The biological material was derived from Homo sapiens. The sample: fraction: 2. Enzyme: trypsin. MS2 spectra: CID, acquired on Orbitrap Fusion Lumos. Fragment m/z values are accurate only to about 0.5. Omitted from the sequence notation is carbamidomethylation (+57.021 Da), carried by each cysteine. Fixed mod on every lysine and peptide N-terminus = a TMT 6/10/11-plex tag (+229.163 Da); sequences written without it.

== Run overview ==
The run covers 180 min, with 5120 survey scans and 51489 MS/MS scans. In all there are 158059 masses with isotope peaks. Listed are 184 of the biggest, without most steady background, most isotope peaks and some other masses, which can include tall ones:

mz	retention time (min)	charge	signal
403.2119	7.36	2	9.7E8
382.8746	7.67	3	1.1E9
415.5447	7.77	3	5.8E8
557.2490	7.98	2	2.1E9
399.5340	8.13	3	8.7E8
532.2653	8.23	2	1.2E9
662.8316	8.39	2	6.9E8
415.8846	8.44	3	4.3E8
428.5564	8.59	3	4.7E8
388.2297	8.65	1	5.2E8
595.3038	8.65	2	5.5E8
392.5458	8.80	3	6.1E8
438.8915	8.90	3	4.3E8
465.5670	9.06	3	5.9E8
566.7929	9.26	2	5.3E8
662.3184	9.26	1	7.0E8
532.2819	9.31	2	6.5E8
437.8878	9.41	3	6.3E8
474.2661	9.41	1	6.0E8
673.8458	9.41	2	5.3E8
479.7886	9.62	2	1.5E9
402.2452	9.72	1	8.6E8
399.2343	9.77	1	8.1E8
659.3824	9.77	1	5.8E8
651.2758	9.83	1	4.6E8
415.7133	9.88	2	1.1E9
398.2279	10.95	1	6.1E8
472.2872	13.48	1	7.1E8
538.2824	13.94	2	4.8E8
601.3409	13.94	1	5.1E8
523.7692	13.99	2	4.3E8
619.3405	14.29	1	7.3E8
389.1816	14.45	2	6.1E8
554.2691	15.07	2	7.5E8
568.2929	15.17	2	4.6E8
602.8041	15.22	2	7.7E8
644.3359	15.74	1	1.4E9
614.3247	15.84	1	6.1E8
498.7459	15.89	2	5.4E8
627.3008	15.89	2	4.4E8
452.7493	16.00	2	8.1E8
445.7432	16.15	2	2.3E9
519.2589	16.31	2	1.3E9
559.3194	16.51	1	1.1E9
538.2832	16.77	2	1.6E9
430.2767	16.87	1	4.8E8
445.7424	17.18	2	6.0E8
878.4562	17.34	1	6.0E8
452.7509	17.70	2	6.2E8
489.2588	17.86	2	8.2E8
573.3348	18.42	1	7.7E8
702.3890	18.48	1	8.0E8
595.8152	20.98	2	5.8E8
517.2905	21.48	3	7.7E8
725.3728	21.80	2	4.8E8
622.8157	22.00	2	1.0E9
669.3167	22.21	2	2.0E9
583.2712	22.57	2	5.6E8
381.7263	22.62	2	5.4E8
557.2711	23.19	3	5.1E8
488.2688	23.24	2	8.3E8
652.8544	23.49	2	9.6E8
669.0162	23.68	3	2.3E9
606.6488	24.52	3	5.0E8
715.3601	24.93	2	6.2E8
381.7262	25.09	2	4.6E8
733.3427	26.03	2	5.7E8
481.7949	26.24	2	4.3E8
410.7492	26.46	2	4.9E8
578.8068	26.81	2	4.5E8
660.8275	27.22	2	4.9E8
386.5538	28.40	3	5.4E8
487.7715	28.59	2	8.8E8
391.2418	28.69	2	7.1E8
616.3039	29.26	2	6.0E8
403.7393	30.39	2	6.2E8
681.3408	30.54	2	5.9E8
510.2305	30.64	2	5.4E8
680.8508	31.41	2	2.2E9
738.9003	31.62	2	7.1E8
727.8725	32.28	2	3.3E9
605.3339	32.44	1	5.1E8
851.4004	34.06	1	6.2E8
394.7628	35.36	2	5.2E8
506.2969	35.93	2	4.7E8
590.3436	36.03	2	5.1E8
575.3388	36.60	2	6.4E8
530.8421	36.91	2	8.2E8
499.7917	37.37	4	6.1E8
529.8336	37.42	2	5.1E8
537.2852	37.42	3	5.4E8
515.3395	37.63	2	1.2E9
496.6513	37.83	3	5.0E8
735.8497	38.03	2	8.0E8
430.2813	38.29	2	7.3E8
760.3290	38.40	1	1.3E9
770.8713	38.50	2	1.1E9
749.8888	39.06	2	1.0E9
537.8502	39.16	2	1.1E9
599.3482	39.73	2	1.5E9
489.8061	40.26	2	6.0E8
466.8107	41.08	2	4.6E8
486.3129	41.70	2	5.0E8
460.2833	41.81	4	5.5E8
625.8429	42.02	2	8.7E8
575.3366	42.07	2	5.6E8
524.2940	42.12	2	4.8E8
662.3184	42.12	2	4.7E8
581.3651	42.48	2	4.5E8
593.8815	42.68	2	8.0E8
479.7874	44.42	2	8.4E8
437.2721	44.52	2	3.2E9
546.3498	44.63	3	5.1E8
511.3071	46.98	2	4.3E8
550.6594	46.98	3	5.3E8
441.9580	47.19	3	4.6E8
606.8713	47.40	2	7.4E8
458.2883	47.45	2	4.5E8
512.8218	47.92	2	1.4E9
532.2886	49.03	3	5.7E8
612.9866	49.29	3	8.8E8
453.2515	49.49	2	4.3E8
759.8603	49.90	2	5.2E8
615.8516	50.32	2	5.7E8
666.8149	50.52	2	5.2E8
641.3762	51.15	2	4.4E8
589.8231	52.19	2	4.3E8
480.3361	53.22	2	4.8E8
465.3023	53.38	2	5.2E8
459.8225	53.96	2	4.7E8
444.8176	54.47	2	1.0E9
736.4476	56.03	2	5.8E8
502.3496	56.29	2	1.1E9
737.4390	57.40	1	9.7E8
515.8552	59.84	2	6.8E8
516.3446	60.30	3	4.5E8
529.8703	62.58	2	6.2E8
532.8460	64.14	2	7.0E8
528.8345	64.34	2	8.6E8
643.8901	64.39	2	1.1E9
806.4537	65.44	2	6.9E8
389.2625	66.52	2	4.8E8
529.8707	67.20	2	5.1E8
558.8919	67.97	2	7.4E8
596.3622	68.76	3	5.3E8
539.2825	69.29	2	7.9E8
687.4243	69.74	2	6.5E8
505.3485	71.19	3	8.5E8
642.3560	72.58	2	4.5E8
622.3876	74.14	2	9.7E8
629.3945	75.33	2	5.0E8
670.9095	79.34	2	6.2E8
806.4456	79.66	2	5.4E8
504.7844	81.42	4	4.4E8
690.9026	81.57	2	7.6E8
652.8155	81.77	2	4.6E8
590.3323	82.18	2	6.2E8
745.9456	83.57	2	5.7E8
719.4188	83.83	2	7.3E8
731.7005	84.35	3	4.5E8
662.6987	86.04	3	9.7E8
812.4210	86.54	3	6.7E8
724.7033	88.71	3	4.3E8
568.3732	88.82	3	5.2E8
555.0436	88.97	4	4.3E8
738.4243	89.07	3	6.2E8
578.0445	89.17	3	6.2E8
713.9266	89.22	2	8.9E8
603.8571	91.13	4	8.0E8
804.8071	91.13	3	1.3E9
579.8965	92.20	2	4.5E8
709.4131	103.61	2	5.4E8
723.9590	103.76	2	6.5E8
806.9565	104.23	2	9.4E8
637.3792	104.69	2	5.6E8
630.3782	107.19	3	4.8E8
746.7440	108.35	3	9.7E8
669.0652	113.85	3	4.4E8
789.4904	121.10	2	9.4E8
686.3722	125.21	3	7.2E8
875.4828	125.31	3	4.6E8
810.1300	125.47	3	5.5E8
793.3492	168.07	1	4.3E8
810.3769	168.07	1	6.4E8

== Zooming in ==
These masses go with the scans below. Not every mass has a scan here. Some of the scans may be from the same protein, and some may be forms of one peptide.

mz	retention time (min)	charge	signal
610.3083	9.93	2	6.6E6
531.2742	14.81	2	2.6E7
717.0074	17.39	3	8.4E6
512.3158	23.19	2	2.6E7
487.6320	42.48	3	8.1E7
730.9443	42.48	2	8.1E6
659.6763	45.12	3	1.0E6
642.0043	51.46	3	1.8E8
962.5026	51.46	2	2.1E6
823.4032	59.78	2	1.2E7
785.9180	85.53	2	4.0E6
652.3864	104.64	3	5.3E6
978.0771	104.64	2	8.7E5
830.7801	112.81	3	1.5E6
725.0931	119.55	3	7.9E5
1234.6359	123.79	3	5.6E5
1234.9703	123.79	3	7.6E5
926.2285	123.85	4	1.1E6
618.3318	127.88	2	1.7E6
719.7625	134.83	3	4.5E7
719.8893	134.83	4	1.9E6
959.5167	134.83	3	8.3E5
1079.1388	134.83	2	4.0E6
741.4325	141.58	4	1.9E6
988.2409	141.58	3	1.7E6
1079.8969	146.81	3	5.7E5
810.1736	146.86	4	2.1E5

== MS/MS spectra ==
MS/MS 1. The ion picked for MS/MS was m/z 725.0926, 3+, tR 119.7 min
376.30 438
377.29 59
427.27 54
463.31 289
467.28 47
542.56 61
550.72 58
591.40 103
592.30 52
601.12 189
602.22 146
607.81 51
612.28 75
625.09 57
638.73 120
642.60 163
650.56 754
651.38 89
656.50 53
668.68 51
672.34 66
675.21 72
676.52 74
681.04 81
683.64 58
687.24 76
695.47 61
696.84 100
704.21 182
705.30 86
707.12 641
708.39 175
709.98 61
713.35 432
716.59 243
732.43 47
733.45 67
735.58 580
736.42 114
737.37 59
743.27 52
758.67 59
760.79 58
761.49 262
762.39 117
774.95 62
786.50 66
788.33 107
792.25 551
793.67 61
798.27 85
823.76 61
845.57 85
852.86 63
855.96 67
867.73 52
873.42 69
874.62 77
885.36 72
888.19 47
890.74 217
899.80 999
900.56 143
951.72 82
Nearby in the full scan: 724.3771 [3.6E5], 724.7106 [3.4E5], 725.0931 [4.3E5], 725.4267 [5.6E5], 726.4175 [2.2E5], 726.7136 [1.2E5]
Proposed sequence: ITPM(ox)NADVIVLGLQSK
Certainty: very high
Fragment ions:
| m/z | ion |
|---|---|
| 376.30 | y1 +K |
| 463.31 | y2 +S |
| 591.40 | y3 +Q |
| 761.49 | y5 +GL |
| 874.62 | y6 +L |
| 873.42 | b6 |
| 601.12 | b9++ +DVI |
| 650.56 | b10++ +V |
| 707.12 | b11++ +L |
| 735.58 | b12++ +G |
| 792.25 | b13++ +L |
| 899.80 | b15++ +QS |
| 890.74 | b15-H2O++ |
| 377.29 | y1 13C |
| 592.30 | y3 13C |
| 762.39 | y5 13C |

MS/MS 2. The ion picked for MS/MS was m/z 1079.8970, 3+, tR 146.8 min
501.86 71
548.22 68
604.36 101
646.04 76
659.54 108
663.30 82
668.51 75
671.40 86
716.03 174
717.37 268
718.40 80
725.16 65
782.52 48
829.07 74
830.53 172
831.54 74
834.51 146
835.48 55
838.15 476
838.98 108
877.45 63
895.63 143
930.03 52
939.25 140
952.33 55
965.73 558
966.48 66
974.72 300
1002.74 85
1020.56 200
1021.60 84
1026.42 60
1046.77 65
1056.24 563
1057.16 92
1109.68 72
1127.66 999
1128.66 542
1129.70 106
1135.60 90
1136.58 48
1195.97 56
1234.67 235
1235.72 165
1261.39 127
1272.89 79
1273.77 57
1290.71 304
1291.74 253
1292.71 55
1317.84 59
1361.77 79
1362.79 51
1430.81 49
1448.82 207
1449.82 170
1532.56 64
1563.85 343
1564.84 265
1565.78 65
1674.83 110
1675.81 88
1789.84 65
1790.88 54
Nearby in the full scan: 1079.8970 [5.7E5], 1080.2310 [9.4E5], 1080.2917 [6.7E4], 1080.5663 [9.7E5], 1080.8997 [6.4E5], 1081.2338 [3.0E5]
Proposed sequence: EAQLYSVDVTLDPDTAYPSLILSDNLR
Certainty: very high
Fragment ions:
| m/z | ion |
|---|---|
| 604.36 | y5 |
| 717.37 | y6 +L |
| 830.53 | y7 +I |
| 1127.66 | y10 +PSL |
| 1290.71 | y11 +Y |
| 646.04 | y11++ |
| 1361.77 | y12 +A |
| 1674.83 | y15 +PDT |
| 838.15 | y15++ |
| 1789.84 | y16 +D |
| 895.63 | y16++ |
| 1002.74 | y18++ +TL |
| 671.40 | b4 |
| 834.51 | b5 +Y |
| 1020.56 | b7 +SV |
| 1135.60 | b8 +D |
| 1234.67 | b9 +V |
| 1448.82 | b11 +TL |
| 1563.85 | b12 +D |
| 939.25 | b15++ +PDT |
| 974.72 | b16++ +A |
| 1056.24 | b17++ +Y |
| 1261.39 | b21++ |
| 1532.56 | b26++ |
| 829.07 | y15-H2O++ |
| 1430.81 | b11-H2O |
| 930.03 | b15-H2O++ |
| 965.73 | b16-H2O++ |
| 718.40 | y6 13C |
| 831.54 | y7 13C |
| 835.48 | b5 13C |
| 1021.60 | b7 13C |
| 1128.66 | y10 13C |
| 1136.58 | b8 13C |
| 1235.72 | b9 13C |
| 1291.74 | y11 13C |
| 1362.79 | y12 13C |
| 1449.82 | b11 13C |
| 1564.84 | b12 13C |
| 1675.81 | y15 13C |
| 1790.88 | y16 13C |

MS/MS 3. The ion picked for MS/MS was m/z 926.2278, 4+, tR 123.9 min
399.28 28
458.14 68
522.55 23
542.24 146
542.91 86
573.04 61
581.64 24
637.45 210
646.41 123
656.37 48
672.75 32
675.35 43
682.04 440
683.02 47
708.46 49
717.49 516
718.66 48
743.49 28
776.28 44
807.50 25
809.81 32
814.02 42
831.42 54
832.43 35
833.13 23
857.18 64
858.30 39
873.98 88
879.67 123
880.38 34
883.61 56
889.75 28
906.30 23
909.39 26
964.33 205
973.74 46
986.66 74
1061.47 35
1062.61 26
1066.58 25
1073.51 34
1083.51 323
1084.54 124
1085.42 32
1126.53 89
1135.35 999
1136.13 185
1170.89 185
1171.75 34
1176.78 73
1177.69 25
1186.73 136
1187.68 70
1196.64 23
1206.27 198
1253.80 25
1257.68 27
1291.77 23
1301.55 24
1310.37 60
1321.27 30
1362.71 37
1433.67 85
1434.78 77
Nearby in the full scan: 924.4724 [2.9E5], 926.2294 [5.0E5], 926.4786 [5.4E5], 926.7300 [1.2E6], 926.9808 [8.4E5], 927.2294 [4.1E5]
Proposed sequence: SLGGSSLTETEAAPSLTLPSVDYIPQDSPTPSVR
Certainty: high
Fragment ions:
| m/z | ion |
|---|---|
| 458.14 | y4 |
| 656.37 | y6 +PT |
| 743.49 | y7 +S |
| 1083.51 | y10 +PQD |
| 1196.64 | y11 +I |
| 879.67 | y16++ |
| 1135.35 | y21++ |
| 1170.89 | y22++ +A |
| 1206.27 | y23++ +A |
| 1321.27 | y25++ +TE |
| 831.42 | b7 |
| 1061.47 | b9 +TE |
| 1291.77 | b11 +TE |
| 646.41 | b11++ |
| 1362.71 | b12 +A |
| 682.04 | b12++ |
| 1433.67 | b13 +A |
| 717.49 | b13++ |
| 1253.80 | b23++ |
| 1310.37 | b24++ +I |
| 542.24 | y5-NH3 or y10++ |
| 1126.53 | y21-NH3++ or y21-H2O++ |
| 832.43 | b7 13C |
| 1062.61 | b9 13C |
| 1084.54 | y10 13C |
| 1434.78 | b13 13C |

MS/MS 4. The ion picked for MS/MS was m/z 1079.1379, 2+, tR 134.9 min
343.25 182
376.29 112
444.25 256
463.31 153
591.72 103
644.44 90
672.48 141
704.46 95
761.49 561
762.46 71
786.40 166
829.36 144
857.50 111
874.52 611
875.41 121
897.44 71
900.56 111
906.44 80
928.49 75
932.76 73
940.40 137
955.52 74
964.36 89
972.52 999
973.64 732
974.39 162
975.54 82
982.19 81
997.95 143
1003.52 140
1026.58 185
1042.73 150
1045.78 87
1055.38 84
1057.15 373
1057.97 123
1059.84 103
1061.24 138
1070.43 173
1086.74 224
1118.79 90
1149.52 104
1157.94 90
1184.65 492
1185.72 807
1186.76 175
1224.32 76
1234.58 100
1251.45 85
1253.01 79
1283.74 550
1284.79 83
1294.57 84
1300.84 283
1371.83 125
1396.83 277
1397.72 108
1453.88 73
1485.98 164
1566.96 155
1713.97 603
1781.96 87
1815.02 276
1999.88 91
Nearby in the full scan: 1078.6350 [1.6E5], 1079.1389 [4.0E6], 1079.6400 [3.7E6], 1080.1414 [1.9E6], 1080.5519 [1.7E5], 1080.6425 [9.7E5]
Against scan 1, the neutral mass is about 15.99 Da lighter. The peaks in common include that scan's y1, y2, y5 and y6. Shifted by that mass: scan 1's b6 to 857.50.
Proposed sequence: ITPMNADVIVLGLQSK
Certainty: very high
Fragment ions:
| m/z | ion |
|---|---|
| 376.29 | y1 +K |
| 463.31 | y2 +S |
| 704.46 | y4 +LQ |
| 761.49 | y5 +G |
| 874.52 | y6 +L |
| 973.64 | y7 +V |
| 1086.74 | y8 +I |
| 1185.72 | y9 +V |
| 1300.84 | y10 +D |
| 1371.83 | y11 +A |
| 1485.98 | y12 +N |
| 1713.97 | y14 +PM |
| 1815.02 | y15 +T |
| 343.25 | b1 +I |
| 444.25 | b2 +T |
| 672.48 | b4 +PM |
| 786.40 | b5 +N |
| 857.50 | b6 +A |
| 972.52 | b7 +D |
| 1184.65 | b9 +VI |
| 1283.74 | b10 +V |
| 1396.83 | b11 +L |
| 1453.88 | b12 +G |
| 1566.96 | b13 +L |
| 1781.96 | b15 +QS |
| 955.52 | b7-NH3 |
| 644.44 | a4 |
| 1070.43 | p-H2O++ |
| 762.46 | y5 13C |
| 875.41 | y6 13C |
| 1186.76 | y9 13C |
| 1284.79 | b10 13C |
| 1397.72 | b11 13C |

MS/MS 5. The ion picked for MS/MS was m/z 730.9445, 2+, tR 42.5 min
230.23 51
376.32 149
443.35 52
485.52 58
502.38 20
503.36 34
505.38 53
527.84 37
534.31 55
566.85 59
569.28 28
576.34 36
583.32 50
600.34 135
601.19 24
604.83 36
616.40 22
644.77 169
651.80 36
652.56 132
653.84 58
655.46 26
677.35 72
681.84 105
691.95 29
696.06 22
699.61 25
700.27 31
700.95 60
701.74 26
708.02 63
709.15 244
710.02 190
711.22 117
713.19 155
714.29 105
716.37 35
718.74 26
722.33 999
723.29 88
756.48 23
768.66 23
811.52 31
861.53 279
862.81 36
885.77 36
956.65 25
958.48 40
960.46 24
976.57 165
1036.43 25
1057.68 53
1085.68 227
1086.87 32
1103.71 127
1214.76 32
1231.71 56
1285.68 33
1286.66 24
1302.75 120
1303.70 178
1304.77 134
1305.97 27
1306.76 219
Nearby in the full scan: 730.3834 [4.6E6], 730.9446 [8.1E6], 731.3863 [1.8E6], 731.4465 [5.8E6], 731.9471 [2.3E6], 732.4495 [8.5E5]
Proposed sequence: VRDALTAEK
Certainty: very high
Fragment ions:
| m/z | ion |
|---|---|
| 376.32 | y1 +K |
| 505.38 | y2 +E |
| 576.34 | y3 +A |
| 677.35 | y4 +T |
| 861.53 | y6 +AL |
| 976.57 | y7 +D |
| 566.85 | y8++ +R |
| 600.34 | b3 +VRD |
| 956.65 | b7 |
| 1085.68 | b8 +E |
| 958.48 | y7-H2O |
| 583.32 | b3-NH3 |
| 756.48 | a5 |
| 1057.68 | a8 |
| 722.33 | p-H2O++ |
| 601.19 | b3 13C |
| 1086.87 | b8 13C |

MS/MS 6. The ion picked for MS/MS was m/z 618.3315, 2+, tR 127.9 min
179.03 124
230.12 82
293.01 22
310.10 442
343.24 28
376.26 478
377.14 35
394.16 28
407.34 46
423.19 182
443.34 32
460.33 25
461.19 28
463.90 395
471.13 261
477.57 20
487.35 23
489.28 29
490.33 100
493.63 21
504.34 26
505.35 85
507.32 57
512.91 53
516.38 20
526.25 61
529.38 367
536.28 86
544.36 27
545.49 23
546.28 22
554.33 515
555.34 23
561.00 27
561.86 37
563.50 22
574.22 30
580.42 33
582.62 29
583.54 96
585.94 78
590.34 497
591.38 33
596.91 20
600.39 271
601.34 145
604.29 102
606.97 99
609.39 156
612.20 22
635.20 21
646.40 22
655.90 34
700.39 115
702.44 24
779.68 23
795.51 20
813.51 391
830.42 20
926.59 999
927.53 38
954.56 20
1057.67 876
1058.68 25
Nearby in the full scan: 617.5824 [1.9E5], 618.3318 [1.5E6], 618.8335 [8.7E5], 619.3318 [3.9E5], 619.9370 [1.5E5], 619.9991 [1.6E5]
Proposed sequence: ELEVLLMC
Certainty: very high
Fragment ions:
| m/z | ion |
|---|---|
| 179.03 | y1 +C |
| 310.10 | y2 +M |
| 423.19 | y3 +L |
| 536.28 | y4 +L |
| 601.34 | b3 +ELE |
| 700.39 | b4 +V |
| 813.51 | b5 +L |
| 926.59 | b6 +L |
| 1057.67 | b7 +M |
| 795.51 | b5-H2O |
| 609.39 | p-H2O++ |
| 927.53 | b6 13C |
| 1058.68 | b7 13C |

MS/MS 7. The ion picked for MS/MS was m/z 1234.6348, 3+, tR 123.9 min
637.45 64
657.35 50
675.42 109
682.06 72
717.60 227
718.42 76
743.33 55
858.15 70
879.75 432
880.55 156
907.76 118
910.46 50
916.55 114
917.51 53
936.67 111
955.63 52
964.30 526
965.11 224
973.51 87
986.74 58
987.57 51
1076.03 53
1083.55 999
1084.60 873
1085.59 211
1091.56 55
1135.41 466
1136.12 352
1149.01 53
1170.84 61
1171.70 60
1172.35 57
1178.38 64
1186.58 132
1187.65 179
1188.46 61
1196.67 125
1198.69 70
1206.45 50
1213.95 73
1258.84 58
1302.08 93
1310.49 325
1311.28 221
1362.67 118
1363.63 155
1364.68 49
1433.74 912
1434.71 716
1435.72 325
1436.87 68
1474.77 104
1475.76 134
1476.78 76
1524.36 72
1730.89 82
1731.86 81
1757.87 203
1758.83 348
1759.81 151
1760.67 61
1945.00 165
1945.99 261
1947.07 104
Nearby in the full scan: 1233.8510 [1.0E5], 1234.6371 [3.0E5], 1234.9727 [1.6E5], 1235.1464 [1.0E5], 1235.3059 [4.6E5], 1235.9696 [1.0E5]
Same neutral mass as scan 3, at another charge and at about the same time. Recurring here: that scan's b13++, b24++, y7, y10, y11, y16++, y21++ and y22++.
Proposed sequence: SLGGSSLTETEAAPSLTLPSVDYIPQDSPTPSVR
Certainty: high
Fragment ions:
| m/z | ion |
|---|---|
| 743.33 | y7 |
| 1083.55 | y10 +PQD |
| 1196.67 | y11 +I |
| 1474.77 | y13 +DY |
| 1757.87 | y16 +PSV |
| 879.75 | y16++ |
| 986.74 | y18++ +TL |
| 1135.41 | y21++ +PSL |
| 1170.84 | y22++ +A |
| 718.42 | b6 |
| 1362.67 | b12 |
| 1433.74 | b13 +A |
| 717.60 | b13++ |
| 1730.89 | b16 +PSL |
| 916.55 | b17++ +T |
| 1945.00 | b18 +L |
| 973.51 | b18++ |
| 1172.35 | b22++ |
| 1310.49 | b24++ +YI |
| 907.76 | b17-H2O++ |
| 964.30 | b18-H2O++ |
| 1084.60 | y10 13C |
| 1434.71 | b13 13C |
| 1731.86 | b16 13C |

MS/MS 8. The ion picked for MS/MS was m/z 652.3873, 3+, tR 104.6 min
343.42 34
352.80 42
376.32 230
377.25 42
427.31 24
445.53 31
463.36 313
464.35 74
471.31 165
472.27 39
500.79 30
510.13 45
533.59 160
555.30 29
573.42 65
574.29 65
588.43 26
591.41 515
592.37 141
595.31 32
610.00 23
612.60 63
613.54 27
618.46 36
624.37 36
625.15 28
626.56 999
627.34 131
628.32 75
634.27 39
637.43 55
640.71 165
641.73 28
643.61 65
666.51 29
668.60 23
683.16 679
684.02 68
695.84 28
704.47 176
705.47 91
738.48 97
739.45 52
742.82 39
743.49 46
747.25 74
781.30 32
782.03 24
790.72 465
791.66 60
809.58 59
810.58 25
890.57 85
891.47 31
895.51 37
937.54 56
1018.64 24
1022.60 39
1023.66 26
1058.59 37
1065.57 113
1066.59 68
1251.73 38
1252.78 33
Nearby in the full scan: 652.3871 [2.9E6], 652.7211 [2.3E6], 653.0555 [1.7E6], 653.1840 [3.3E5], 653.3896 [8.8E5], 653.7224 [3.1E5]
Proposed sequence: LQPGIAQQWIQSK
Certainty: very high
Fragment ions:
| m/z | ion |
|---|---|
| 376.32 | y1 +K |
| 463.36 | y2 +S |
| 591.41 | y3 +Q |
| 704.47 | y4 +I |
| 352.80 | y4++ |
| 890.57 | y5 +W |
| 1018.64 | y6 +Q |
| 343.42 | b1 +L |
| 471.31 | b2 +Q |
| 738.48 | b5 +PGI |
| 809.58 | b6 +A |
| 937.54 | b7 +Q |
| 1065.57 | b8 +Q |
| 533.59 | b8++ |
| 1251.73 | b9 +W |
| 626.56 | b9++ |
| 683.16 | b10++ +I |
| 790.72 | b12++ +QS |
| 573.42 | y3-H2O |
| 377.25 | y1 13C |
| 464.35 | y2 13C |
| 472.27 | b2 13C |
| 592.37 | y3 13C |
| 705.47 | y4 13C |
| 739.45 | b5 13C |
| 810.58 | b6 13C |
| 891.47 | y5 13C |
| 1066.59 | b8 13C |
| 1252.78 | b9 13C |

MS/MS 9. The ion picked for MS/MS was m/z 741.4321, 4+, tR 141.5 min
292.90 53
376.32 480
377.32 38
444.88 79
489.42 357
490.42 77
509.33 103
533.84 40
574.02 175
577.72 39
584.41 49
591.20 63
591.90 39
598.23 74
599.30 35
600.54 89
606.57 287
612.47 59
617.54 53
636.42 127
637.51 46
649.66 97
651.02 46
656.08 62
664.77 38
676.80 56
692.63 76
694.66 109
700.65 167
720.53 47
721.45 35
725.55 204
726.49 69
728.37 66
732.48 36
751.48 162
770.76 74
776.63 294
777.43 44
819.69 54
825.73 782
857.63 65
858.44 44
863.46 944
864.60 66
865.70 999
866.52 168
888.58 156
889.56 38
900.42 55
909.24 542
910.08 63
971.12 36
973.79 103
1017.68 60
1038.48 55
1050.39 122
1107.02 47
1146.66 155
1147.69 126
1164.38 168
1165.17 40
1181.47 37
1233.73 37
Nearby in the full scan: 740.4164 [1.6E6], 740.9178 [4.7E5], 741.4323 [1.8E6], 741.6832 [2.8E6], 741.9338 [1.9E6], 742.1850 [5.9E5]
Proposed sequence: VLVALYEEPEKPNSALDFLK
Certainty: very high
Fragment ions:
| m/z | ion |
|---|---|
| 376.32 | y1 +K |
| 489.42 | y2 +L |
| 636.42 | y3 +F |
| 751.48 | y4 +D |
| 1233.73 | y9 |
| 909.24 | y12++ +PEK |
| 606.57 | y12+++ |
| 973.79 | y13++ +E |
| 649.66 | y13+++ |
| 612.47 | b4 |
| 725.55 | b5 +L |
| 888.58 | b6 +Y |
| 1017.68 | b7 +E |
| 509.33 | b7++ |
| 1146.66 | b8 +E |
| 865.70 | b11++ +PEK |
| 971.12 | b13++ +PN |
| 1050.39 | b15++ +SA |
| 1164.38 | b17++ +LD |
| 584.41 | a4 |
| 574.02 | b8++ or y11+++ |
| 377.32 | y1 13C |
| 490.42 | y2 13C |
| 637.51 | y3 13C |
| 726.49 | b5 13C |
| 889.56 | b6 13C |
| 1147.69 | b8 13C |

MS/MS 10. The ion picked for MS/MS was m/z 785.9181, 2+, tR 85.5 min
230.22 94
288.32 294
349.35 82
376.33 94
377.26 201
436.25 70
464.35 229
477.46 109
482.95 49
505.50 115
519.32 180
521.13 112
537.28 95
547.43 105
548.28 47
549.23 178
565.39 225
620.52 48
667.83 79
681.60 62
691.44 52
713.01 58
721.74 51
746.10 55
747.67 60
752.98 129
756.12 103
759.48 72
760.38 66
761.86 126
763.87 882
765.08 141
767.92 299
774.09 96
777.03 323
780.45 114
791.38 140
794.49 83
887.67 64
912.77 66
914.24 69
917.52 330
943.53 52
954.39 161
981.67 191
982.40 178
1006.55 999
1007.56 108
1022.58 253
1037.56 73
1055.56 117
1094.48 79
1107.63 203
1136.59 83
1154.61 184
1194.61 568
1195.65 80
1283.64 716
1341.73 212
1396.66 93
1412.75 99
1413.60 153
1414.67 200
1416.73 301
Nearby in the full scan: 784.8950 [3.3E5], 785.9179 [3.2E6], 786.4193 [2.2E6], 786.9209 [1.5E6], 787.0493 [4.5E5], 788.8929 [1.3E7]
Proposed sequence: FSTPEYTVELR
Certainty: very high
Fragment ions:
| m/z | ion |
|---|---|
| 288.32 | y2 +LR |
| 780.45 | y6 |
| 1006.55 | y8 +PE |
| 1107.63 | y9 +T |
| 1194.61 | y10 +S |
| 377.26 | b1 +F |
| 464.35 | b2 +S |
| 565.39 | b3 +T |
| 791.38 | b5 +PE |
| 954.39 | b6 +Y |
| 1055.56 | b7 +T |
| 1154.61 | b8 +V |
| 1283.64 | b9 +E |
| 1396.66 | b10 +L |
| 547.43 | b3-H2O |
| 1037.56 | b7-H2O |
| 1136.59 | b8-H2O |
| 349.35 | a1 |
| 436.25 | a2 |
| 537.28 | a3 |
| 777.03 | p-H2O++ |
| 1007.56 | y8 13C |
| 1195.65 | y10 13C |

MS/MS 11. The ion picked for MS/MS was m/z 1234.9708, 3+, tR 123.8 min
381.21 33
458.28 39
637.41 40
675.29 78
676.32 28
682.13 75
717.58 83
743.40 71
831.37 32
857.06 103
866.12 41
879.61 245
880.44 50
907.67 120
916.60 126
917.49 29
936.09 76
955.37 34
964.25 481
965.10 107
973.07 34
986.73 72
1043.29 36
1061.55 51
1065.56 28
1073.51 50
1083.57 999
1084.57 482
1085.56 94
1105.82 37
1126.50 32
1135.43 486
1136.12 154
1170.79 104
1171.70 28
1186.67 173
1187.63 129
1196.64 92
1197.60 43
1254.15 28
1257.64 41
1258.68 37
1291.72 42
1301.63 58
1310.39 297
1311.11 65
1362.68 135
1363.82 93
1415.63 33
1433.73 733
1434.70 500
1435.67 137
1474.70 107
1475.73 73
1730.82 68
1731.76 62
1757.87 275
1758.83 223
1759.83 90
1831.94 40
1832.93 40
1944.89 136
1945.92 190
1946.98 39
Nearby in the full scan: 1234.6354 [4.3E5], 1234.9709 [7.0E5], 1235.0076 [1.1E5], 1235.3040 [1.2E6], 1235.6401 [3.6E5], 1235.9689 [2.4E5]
Proposed sequence: SLGGSSLTETEAAPSLTLPSVDYIPQDSPTPSVR via the M+1 peak
Certainty: high
Fragment ions:
| m/z | ion |
|---|---|
| 458.28 | y4 |
| 743.40 | y7 +SPT |
| 1083.57 | y10 +PQD |
| 1196.64 | y11 +I |
| 1474.70 | y13 +DY |
| 1757.87 | y16 +PSV |
| 879.61 | y16++ |
| 936.09 | y17++ +L |
| 986.73 | y18++ +T |
| 1043.29 | y19++ +L |
| 1135.43 | y21++ +PS |
| 1170.79 | y22++ +A |
| 1061.55 | b9 |
| 1291.72 | b11 +TE |
| 1362.68 | b12 +A |
| 1433.73 | b13 +A |
| 717.58 | b13++ |
| 1730.82 | b16 +PSL |
| 1831.94 | b17 +T |
| 916.60 | b17++ |
| 1944.89 | b18 +L |
| 973.07 | b18++ |
| 1310.39 | b24++ |
| 1415.63 | b13-H2O |
| 907.67 | b17-H2O++ |
| 964.25 | b18-H2O++ |
| 1105.82 | b21-H2O++ |
| 1084.57 | y10 13C |
| 1197.60 | y11 13C |
| 1363.82 | b12 13C |
| 1434.70 | b13 13C |
| 1475.73 | y13 13C |
| 1731.76 | b16 13C |
| 1758.83 | y16 13C |
| 1832.93 | b17 13C |
| 1945.92 | b18 13C |

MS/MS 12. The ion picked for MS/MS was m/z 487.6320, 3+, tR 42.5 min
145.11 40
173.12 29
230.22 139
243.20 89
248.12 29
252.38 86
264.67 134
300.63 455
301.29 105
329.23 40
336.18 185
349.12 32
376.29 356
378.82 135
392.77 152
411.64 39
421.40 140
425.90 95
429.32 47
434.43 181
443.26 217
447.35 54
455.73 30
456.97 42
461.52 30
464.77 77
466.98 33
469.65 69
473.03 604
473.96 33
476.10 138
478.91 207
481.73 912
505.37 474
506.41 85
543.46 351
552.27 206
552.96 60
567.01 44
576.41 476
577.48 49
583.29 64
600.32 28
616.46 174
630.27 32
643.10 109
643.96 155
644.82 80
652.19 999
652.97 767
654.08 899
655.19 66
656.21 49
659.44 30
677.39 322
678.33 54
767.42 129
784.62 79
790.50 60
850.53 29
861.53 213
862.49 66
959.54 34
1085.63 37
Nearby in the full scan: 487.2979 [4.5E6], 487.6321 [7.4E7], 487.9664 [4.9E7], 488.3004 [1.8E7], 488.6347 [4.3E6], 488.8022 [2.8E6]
Same neutral mass as scan 5, in a different charge state and at about the same time. Recurring here: scan 5's b3, b8, y1, y2, y3, y4, y6 and y8++.
Proposed sequence: VRDALTAEK
Certainty: very high
Fragment ions:
| m/z | ion |
|---|---|
| 376.29 | y1 +K |
| 505.37 | y2 +E |
| 576.41 | y3 +A |
| 677.39 | y4 +T |
| 790.50 | y5 +L |
| 861.53 | y6 +A |
| 567.01 | y8++ +RD |
| 329.23 | b1 +V |
| 243.20 | b2++ +R |
| 600.32 | b3 +D |
| 300.63 | b3++ |
| 336.18 | b4++ +A |
| 784.62 | b5 +L |
| 392.77 | b5++ |
| 443.26 | b6++ +T |
| 478.91 | b7++ +A |
| 1085.63 | b8 +E |
| 543.46 | b8++ |
| 659.44 | y4-H2O |
| 959.54 | y7-NH3 |
| 583.29 | b3-NH3 |
| 434.43 | b6-H2O++ |
| 301.29 | a1 |
| 481.73 | p-H2O+++ |
| 506.41 | y2 13C |
| 577.48 | y3 13C |
| 678.33 | y4 13C |
| 862.49 | y6 13C |

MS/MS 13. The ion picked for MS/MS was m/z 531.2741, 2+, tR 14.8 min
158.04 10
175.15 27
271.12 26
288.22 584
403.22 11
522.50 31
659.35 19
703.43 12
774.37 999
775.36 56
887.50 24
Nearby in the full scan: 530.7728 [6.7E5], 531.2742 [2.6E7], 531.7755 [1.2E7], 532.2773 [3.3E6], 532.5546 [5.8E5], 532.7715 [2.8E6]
Proposed sequence: EGNEDIR
Certainty: very high
Fragment ions:
| m/z | ion |
|---|---|
| 175.15 | y1 +R |
| 288.22 | y2 +I |
| 403.22 | y3 +D |
| 703.43 | y6 +GNE |
| 659.35 | b4 |
| 774.37 | b5 +D |
| 887.50 | b6 +I |
| 271.12 | y2-NH3 |
| 522.50 | p-H2O++ |
| 775.36 | b5 13C |

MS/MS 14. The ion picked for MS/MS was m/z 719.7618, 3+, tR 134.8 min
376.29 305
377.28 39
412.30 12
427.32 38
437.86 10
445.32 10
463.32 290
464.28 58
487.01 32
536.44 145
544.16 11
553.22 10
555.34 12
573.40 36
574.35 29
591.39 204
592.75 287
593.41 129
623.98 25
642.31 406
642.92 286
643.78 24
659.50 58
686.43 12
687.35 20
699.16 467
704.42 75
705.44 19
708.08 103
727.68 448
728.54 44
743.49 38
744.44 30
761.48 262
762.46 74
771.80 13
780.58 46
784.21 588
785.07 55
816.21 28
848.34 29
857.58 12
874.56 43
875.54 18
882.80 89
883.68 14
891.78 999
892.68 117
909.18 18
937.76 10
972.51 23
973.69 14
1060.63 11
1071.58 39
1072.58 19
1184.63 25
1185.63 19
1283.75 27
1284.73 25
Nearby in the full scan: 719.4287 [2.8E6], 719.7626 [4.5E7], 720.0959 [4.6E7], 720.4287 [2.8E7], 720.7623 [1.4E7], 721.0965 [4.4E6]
The same neutral mass as scan 4, at another charge and at about the same time. The peaks in common include scan 4's b7, b9, b10, y1, y2, y4, y5 and y6.
Proposed sequence: ITPMNADVIVLGLQSK
Certainty: very high
Fragment ions:
| m/z | ion |
|---|---|
| 376.29 | y1 +K |
| 463.32 | y2 +S |
| 591.39 | y3 +Q |
| 704.42 | y4 +L |
| 761.48 | y5 +G |
| 874.56 | y6 +L |
| 593.41 | y9++ +VIV |
| 972.51 | b7 |
| 1071.58 | b8 +V |
| 536.44 | b8++ |
| 1184.63 | b9 +I |
| 592.75 | b9++ |
| 1283.75 | b10 +V |
| 642.31 | b10++ |
| 699.16 | b11++ +L |
| 727.68 | b12++ +G |
| 784.21 | b13++ +L |
| 891.78 | b15++ +QS |
| 573.40 | y3-H2O |
| 687.35 | y4-NH3 |
| 882.80 | b15-H2O++ |
| 377.28 | y1 13C |
| 464.28 | y2 13C |
| 705.44 | y4 13C |
| 762.46 | y5 13C |
| 875.54 | y6 13C |
| 1072.58 | b8 13C |
| 1185.63 | b9 13C |
| 1284.73 | b10 13C |

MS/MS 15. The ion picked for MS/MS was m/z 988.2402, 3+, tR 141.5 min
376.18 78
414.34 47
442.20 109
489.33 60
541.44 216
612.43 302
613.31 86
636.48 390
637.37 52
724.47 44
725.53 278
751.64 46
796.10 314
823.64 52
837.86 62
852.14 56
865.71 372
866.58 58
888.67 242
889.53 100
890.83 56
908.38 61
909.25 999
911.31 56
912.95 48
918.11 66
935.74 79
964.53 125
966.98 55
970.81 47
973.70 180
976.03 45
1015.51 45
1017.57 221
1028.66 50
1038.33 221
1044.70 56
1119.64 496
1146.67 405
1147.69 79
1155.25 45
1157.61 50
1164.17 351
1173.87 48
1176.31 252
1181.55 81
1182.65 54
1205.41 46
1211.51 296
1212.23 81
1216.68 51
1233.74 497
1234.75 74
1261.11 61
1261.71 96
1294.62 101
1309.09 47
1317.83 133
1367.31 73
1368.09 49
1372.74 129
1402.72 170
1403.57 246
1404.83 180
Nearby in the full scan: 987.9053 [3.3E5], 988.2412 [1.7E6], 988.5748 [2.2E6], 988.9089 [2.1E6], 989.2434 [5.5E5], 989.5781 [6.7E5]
The same neutral mass as scan 9, in a different charge state and at about the same time. Recurring here: scan 9's b8, b11++, b17++, y2, y3, y9, y12++ and y13++.
Proposed sequence: VLVALYEEPEKPNSALDFLK
Certainty: very high
Fragment ions:
| m/z | ion |
|---|---|
| 489.33 | y2 +LK |
| 636.48 | y3 +F |
| 935.74 | y6 +ALD |
| 1233.74 | y9 +PNS |
| 796.10 | y10++ +K |
| 909.25 | y12++ +PE |
| 973.70 | y13++ +E |
| 1038.33 | y14++ +E |
| 1119.64 | y15++ +Y |
| 1176.31 | y16++ +L |
| 1211.51 | y17++ +A |
| 1317.83 | y19++ +LV |
| 442.20 | b2 +VL |
| 541.44 | b3 +V |
| 612.43 | b4 +A |
| 725.53 | b5 +L |
| 888.67 | b6 +Y |
| 1017.57 | b7 +E |
| 1146.67 | b8 +E |
| 1372.74 | b10 +PE |
| 865.71 | b11++ +K |
| 1164.17 | b17++ |
| 1294.62 | b19++ +FL |
| 1216.68 | y9-NH3 |
| 964.53 | y13-H2O++ |
| 1155.25 | b17-H2O++ |
| 414.34 | a2 |
| 613.31 | b4 13C |
| 637.37 | y3 13C |
| 889.53 | b6 13C |
| 1147.69 | b8 13C |
| 1234.75 | y9 13C |

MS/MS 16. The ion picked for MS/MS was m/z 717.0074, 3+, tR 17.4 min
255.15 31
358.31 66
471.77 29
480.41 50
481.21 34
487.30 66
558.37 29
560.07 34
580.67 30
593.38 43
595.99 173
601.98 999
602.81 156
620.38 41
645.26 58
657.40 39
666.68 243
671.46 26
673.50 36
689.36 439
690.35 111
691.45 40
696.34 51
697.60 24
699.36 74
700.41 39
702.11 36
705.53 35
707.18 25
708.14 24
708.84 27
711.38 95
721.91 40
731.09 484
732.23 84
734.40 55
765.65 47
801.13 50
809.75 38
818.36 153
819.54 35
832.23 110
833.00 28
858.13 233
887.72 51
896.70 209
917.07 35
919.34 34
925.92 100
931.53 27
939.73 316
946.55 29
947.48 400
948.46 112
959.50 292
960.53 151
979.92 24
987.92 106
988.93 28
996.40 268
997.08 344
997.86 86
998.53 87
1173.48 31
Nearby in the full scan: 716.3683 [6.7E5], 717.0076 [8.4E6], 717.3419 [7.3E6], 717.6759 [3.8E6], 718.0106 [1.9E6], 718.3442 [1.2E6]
Proposed sequence: QESDEESRPQNANYPR
Certainty: very high
Fragment ions:
| m/z | ion |
|---|---|
| 620.38 | y5 |
| 734.40 | y6 +N |
| 959.50 | y8 +PQ |
| 480.41 | y8++ |
| 558.37 | y9++ +R |
| 601.98 | y10++ +S |
| 666.68 | y11++ +E |
| 731.09 | y12++ +E |
| 832.23 | y14++ +SD |
| 896.70 | y15++ +E |
| 358.31 | b1 +Q |
| 487.30 | b2 +E |
| 689.36 | b4 +SD |
| 818.36 | b5 +E |
| 947.48 | b6 +E |
| 595.99 | b8++ +SR |
| 765.65 | b11++ +PQN |
| 858.13 | b13++ +AN |
| 939.73 | b14++ +Y |
| 987.92 | b15++ +P |
| 255.15 | y2-NH3 |
| 711.38 | p-H2O+++ |
| 690.35 | b4 13C |
| 819.54 | b5 13C |
| 948.46 | b6 13C |
| 960.53 | y8 13C |

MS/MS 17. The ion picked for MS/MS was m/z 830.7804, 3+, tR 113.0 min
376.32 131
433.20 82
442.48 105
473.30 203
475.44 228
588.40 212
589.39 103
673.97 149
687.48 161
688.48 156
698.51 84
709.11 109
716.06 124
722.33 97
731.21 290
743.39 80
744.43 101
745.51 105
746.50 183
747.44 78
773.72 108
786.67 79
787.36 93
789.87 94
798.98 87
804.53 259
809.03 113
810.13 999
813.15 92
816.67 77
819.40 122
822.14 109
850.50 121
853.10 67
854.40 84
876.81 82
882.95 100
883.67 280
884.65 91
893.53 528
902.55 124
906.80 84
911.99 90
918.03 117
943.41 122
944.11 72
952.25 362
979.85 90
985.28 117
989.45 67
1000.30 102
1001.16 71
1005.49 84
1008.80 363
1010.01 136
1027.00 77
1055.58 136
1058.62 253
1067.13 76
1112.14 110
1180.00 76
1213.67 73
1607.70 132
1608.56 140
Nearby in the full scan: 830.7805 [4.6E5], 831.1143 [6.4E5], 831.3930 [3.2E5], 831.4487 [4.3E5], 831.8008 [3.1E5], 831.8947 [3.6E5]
Proposed sequence: QENSGPPENYDFPVVIVK
Certainty: very high
Fragment ions:
| m/z | ion |
|---|---|
| 376.32 | y1 +K |
| 475.44 | y2 +V |
| 588.40 | y3 +I |
| 687.48 | y4 +V |
| 786.67 | y5 +V |
| 883.67 | y6 +P |
| 442.48 | y6++ |
| 1067.13 | y17++ |
| 745.51 | b5 |
| 731.21 | b11++ |
| 1607.70 | b12 +F |
| 804.53 | b12++ |
| 853.10 | b13++ +P |
| 952.25 | b15++ +VV |
| 1008.80 | b16++ +I |
| 589.39 | y3 13C |
| 884.65 | y6 13C |
| 1608.56 | b12 13C |

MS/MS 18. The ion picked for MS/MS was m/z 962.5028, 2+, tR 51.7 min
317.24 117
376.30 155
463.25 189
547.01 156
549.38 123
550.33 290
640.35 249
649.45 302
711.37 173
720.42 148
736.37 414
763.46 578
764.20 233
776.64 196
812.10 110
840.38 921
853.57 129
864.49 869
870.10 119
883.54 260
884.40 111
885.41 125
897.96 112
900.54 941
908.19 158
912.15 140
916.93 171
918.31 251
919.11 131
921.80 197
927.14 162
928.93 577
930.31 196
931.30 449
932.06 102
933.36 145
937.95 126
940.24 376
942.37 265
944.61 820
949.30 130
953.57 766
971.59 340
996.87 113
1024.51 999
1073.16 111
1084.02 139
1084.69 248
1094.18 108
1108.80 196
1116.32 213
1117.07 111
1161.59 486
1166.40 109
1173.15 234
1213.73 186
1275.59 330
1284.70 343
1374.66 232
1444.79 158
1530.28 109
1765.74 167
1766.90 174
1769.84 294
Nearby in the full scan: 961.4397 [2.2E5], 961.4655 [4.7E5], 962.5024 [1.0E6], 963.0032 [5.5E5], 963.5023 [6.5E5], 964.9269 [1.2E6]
Proposed sequence: SYCAEIAHNVSSK
Certainty: very high
Fragment ions:
| m/z | ion |
|---|---|
| 376.30 | y1 +K |
| 463.25 | y2 +S |
| 550.33 | y3 +S |
| 649.45 | y4 +V |
| 763.46 | y5 +N |
| 900.54 | y6 +H |
| 971.59 | y7 +A |
| 1084.69 | y8 +I |
| 1213.73 | y9 +E |
| 1284.70 | y10 +A |
| 1444.79 | y11 +C |
| 317.24 | b1 +S |
| 640.35 | b3 +YC |
| 711.37 | b4 +A |
| 840.38 | b5 +E |
| 1024.51 | b7 +IA |
| 1161.59 | b8 +H |
| 1275.59 | b9 +N |
| 1374.66 | b10 +V |
| 883.54 | y6-NH3 |
| 953.57 | p-H2O++ |
| 884.40 | y6-NH3 13C |

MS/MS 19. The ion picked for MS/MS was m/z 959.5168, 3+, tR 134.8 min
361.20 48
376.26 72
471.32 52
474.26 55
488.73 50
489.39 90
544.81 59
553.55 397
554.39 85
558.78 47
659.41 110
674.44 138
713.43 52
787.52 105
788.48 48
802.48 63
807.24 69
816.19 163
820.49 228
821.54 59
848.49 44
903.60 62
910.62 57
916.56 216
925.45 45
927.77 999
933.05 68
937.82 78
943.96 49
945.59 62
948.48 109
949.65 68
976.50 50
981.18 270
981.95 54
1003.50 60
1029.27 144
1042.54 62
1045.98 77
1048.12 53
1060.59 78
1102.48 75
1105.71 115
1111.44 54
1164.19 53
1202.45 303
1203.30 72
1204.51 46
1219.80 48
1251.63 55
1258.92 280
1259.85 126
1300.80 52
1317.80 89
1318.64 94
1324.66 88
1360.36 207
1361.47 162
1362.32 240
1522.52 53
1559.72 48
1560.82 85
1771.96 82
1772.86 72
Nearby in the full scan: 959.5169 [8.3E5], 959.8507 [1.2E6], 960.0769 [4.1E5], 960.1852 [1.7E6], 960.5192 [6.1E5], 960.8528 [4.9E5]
Proposed sequence: MISLIESGWAQNPDERPSFLK
Certainty: very high
Fragment ions:
| m/z | ion |
|---|---|
| 376.26 | y1 +K |
| 489.39 | y2 +L |
| 820.49 | y5 +PSF |
| 976.50 | y6 +R |
| 1105.71 | y7 +E |
| 553.55 | y7++ |
| 1317.80 | y9 +PD |
| 816.19 | y12++ +AQN |
| 981.18 | y15++ +SGW |
| 1202.45 | y19++ |
| 1258.92 | y20++ +I |
| 361.20 | b1 +M |
| 474.26 | b2 +I |
| 674.44 | b4 +SL |
| 787.52 | b5 +I |
| 916.56 | b6 +E |
| 1003.50 | b7 +S |
| 1060.59 | b8 +G |
| 1771.96 | b14 |
| 1029.27 | b16++ +ER |
| 1251.63 | b20++ |
| 471.32 | y2-H2O |
| 802.48 | y5-H2O |
| 1300.80 | y9-NH3 |
| 1042.54 | b8-H2O |
| 659.41 | b10++ or y9++ |
| 788.48 | b5 13C |
| 821.54 | y5 13C |
| 1772.86 | b14 13C |

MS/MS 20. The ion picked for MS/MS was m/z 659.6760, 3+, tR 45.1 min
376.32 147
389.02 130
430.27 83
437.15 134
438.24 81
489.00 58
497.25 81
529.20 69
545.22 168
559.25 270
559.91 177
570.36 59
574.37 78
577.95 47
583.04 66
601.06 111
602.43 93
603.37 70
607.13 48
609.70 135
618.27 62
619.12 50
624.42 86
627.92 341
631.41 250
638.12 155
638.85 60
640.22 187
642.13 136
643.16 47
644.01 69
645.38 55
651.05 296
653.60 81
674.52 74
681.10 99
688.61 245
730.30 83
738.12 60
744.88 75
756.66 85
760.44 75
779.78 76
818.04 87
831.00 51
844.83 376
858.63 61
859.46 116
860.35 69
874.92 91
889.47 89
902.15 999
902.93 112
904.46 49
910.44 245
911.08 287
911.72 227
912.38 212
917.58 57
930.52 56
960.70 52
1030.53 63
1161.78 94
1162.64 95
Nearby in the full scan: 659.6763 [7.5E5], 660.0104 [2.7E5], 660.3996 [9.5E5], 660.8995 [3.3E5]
Proposed sequence: LEEEEAAAEKEDR
Certainty: very high
Fragment ions:
| m/z | ion |
|---|---|
| 389.02 | y4++ |
| 489.00 | y6++ +AE |
| 559.91 | y8++ +AA |
| 624.42 | y9++ +E |
| 818.04 | y12++ +EEE |
| 730.30 | b4 |
| 859.46 | b5 +E |
| 930.52 | b6 +A |
| 844.83 | b11++ |
| 902.15 | b12++ +D |
| 1030.53 | y7-NH3 |
| 860.35 | b5 13C |

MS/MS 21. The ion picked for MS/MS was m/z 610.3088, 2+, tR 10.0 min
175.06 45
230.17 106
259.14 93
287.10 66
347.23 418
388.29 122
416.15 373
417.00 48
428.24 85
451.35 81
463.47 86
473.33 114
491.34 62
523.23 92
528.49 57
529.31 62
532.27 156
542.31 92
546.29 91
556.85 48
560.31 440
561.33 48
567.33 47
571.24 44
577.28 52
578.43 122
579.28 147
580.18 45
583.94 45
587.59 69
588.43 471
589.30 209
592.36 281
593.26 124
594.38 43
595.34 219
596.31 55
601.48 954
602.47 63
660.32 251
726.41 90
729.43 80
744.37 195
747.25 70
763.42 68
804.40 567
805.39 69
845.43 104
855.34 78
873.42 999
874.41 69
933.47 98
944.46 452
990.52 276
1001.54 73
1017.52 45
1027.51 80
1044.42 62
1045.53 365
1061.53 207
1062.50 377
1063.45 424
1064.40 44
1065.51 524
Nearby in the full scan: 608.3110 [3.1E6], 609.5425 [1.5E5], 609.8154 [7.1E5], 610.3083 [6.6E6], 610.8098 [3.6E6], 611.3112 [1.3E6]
Proposed sequence: GEGSPSEATR
Certainty: very high
Fragment ions:
| m/z | ion |
|---|---|
| 175.06 | y1 +R |
| 347.23 | y3 +AT |
| 660.32 | y6 +PSE |
| 747.25 | y7 +S |
| 804.40 | y8 +G |
| 933.47 | y9 +E |
| 287.10 | b1 +G |
| 416.15 | b2 +E |
| 473.33 | b3 +G |
| 560.31 | b4 +S |
| 744.37 | b6 +PS |
| 873.42 | b7 +E |
| 944.46 | b8 +A |
| 1045.53 | b9 +T |
| 546.29 | y5-NH3 |
| 729.43 | y7-H2O |
| 542.31 | b4-H2O |
| 726.41 | b6-H2O |
| 855.34 | b7-H2O |
| 1027.51 | b9-H2O |
| 388.29 | a2 |
| 532.27 | a4 |
| 845.43 | a7 |
| 1017.52 | a9 |
| 259.14 | a1 or y2-NH3 |
| 601.48 | p-H2O++ |
| 417.00 | b2 13C |
| 561.33 | b4 13C |
| 805.39 | y8 13C |
| 874.41 | b7 13C |

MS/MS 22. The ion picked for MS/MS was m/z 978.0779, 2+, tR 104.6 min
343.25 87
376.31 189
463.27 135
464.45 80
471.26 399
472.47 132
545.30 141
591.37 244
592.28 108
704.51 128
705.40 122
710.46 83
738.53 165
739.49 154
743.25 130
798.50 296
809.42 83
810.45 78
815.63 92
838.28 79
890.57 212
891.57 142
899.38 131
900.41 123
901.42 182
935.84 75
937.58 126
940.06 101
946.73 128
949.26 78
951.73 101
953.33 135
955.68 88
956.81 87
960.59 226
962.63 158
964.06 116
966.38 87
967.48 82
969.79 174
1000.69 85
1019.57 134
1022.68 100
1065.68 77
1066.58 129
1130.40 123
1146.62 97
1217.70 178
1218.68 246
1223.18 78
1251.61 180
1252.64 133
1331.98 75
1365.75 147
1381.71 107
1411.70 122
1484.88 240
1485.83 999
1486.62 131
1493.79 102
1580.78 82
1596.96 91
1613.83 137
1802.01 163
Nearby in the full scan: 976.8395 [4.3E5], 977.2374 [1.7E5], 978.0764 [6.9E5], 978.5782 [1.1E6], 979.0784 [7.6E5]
Same neutral mass as scan 8, in a different charge state and at about the same time. The peaks in common include scan 8's b7, b8, b9, y1, y2, y3, y4 and y5.
Proposed sequence: LQPGIAQQWIQSK
Certainty: very high
Fragment ions:
| m/z | ion |
|---|---|
| 376.31 | y1 +K |
| 463.27 | y2 +S |
| 591.37 | y3 +Q |
| 704.51 | y4 +I |
| 890.57 | y5 +W |
| 1146.62 | y7 +QQ |
| 1217.70 | y8 +A |
| 1484.88 | y11 +PGI |
| 343.25 | b1 +L |
| 471.26 | b2 +Q |
| 738.53 | b5 +PGI |
| 809.42 | b6 +A |
| 937.58 | b7 +Q |
| 1065.68 | b8 +Q |
| 1251.61 | b9 +W |
| 710.46 | a5 |
| 592.28 | y3 13C |
| 891.57 | y5 13C |
| 1252.64 | b9 13C |

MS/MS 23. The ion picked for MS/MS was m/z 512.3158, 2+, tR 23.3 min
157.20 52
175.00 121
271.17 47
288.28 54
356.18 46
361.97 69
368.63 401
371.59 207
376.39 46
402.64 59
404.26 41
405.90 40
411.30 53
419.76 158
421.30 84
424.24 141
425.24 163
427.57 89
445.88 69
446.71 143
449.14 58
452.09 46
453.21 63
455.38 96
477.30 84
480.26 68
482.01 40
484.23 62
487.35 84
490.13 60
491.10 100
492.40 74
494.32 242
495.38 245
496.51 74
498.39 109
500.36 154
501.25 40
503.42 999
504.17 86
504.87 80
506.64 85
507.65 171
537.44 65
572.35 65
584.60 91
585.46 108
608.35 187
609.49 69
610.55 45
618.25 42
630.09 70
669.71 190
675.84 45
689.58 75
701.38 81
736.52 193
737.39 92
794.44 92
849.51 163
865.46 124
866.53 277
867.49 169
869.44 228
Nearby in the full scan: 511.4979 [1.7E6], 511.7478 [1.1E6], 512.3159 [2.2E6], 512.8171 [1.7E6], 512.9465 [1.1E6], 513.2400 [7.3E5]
Proposed sequence: GHLAQLR
Certainty: high
Fragment ions:
| m/z | ion |
|---|---|
| 175.00 | y1 +R |
| 288.28 | y2 +L |
| 487.35 | y4 +AQ |
| 737.39 | y6 +HL |
| 424.24 | b2 +GH |
| 537.44 | b3 +L |
| 608.35 | b4 +A |
| 736.52 | b5 +Q |
| 368.63 | b5++ |
| 849.51 | b6 +L |
| 425.24 | b6++ |
| 271.17 | y2-NH3 |
| 503.42 | p-H2O++ |
| 609.49 | b4 13C |

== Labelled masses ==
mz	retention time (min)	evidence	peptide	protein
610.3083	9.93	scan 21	GEGSPSEATR	C6orf132
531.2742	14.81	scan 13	EGNEDIR	STX18
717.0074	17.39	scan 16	QESDEESRPQNANYPR	TRIM24
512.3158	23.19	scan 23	GHLAQLR	AFAP1L2
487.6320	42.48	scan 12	VRDALTAEK	CACYBP
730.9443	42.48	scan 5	VRDALTAEK	CACYBP
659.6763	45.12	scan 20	LEEEEAAAEKEDR	SPOUT1
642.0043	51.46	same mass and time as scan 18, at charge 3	SYCAEIAHNVSSK	RPL32
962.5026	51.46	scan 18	SYCAEIAHNVSSK	RPL32
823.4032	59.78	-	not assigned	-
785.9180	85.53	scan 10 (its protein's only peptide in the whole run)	FSTPEYTVELR	ARHGAP27 (rests on one peptide)
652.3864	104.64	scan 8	LQPGIAQQWIQSK	RIPK2
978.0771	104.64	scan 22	LQPGIAQQWIQSK	RIPK2
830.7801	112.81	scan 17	QENSGPPENYDFPVVIVK	TRIM24
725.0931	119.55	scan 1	ITPM(ox)NADVIVLGLQSK	AFAP1L2
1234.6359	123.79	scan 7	SLGGSSLTETEAAPSLTLPSVDYIPQDSPTPSVR	C6orf132
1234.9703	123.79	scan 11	SLGGSSLTETEAAPSLTLPSVDYIPQDSPTPSVR via the M+1 peak	C6orf132
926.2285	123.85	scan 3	SLGGSSLTETEAAPSLTLPSVDYIPQDSPTPSVR	C6orf132
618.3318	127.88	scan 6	ELEVLLMC	RPL32
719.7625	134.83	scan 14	ITPMNADVIVLGLQSK	AFAP1L2
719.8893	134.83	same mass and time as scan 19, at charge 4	MISLIESGWAQNPDERPSFLK	RIPK2
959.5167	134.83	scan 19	MISLIESGWAQNPDERPSFLK	RIPK2
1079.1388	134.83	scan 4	ITPMNADVIVLGLQSK	AFAP1L2
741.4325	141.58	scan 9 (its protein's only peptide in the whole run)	VLVALYEEPEKPNSALDFLK	MYCBP (rests on one peptide)
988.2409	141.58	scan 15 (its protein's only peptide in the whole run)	VLVALYEEPEKPNSALDFLK	MYCBP (rests on one peptide)
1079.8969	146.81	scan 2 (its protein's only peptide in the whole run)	EAQLYSVDVTLDPDTAYPSLILSDNLR	TRIM27 (rests on one peptide)
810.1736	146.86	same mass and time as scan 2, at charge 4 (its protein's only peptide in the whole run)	EAQLYSVDVTLDPDTAYPSLILSDNLR	TRIM27 (rests on one peptide)

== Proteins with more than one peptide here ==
- Scans 1, 4, 14 and 23: 2 peptides of Actin filament-associated protein 1-like 2 (AFAP1L2, Q8N4X5). These scans cover residues 241-256 and 684-690 of its 818 residues.
- Scans 3, 7, 11 and 21: 2 peptides of Uncharacterized protein C6orf132 (C6orf132, Q5T0Z8). These scans cover residues 531-564 and 733-742 of its 1188 residues.
- Scans 6 and 18: 2 peptides of Large ribosomal subunit protein eL32 (RPL32, P62910). These scans cover residues 84-91 and 94-106 of its 135 residues.
- Scans 8, 19 and 22: 2 peptides of Receptor-interacting serine/threonine-protein kinase 2 (RIPK2, O43353). These scans cover residues 265-285 and 431-443 of its 540 residues.
- Scans 16 and 17: 2 peptides of Transcription intermediary factor 1-alpha (TRIM24, O15164). These scans cover residues 724-757 of its 1050 residues.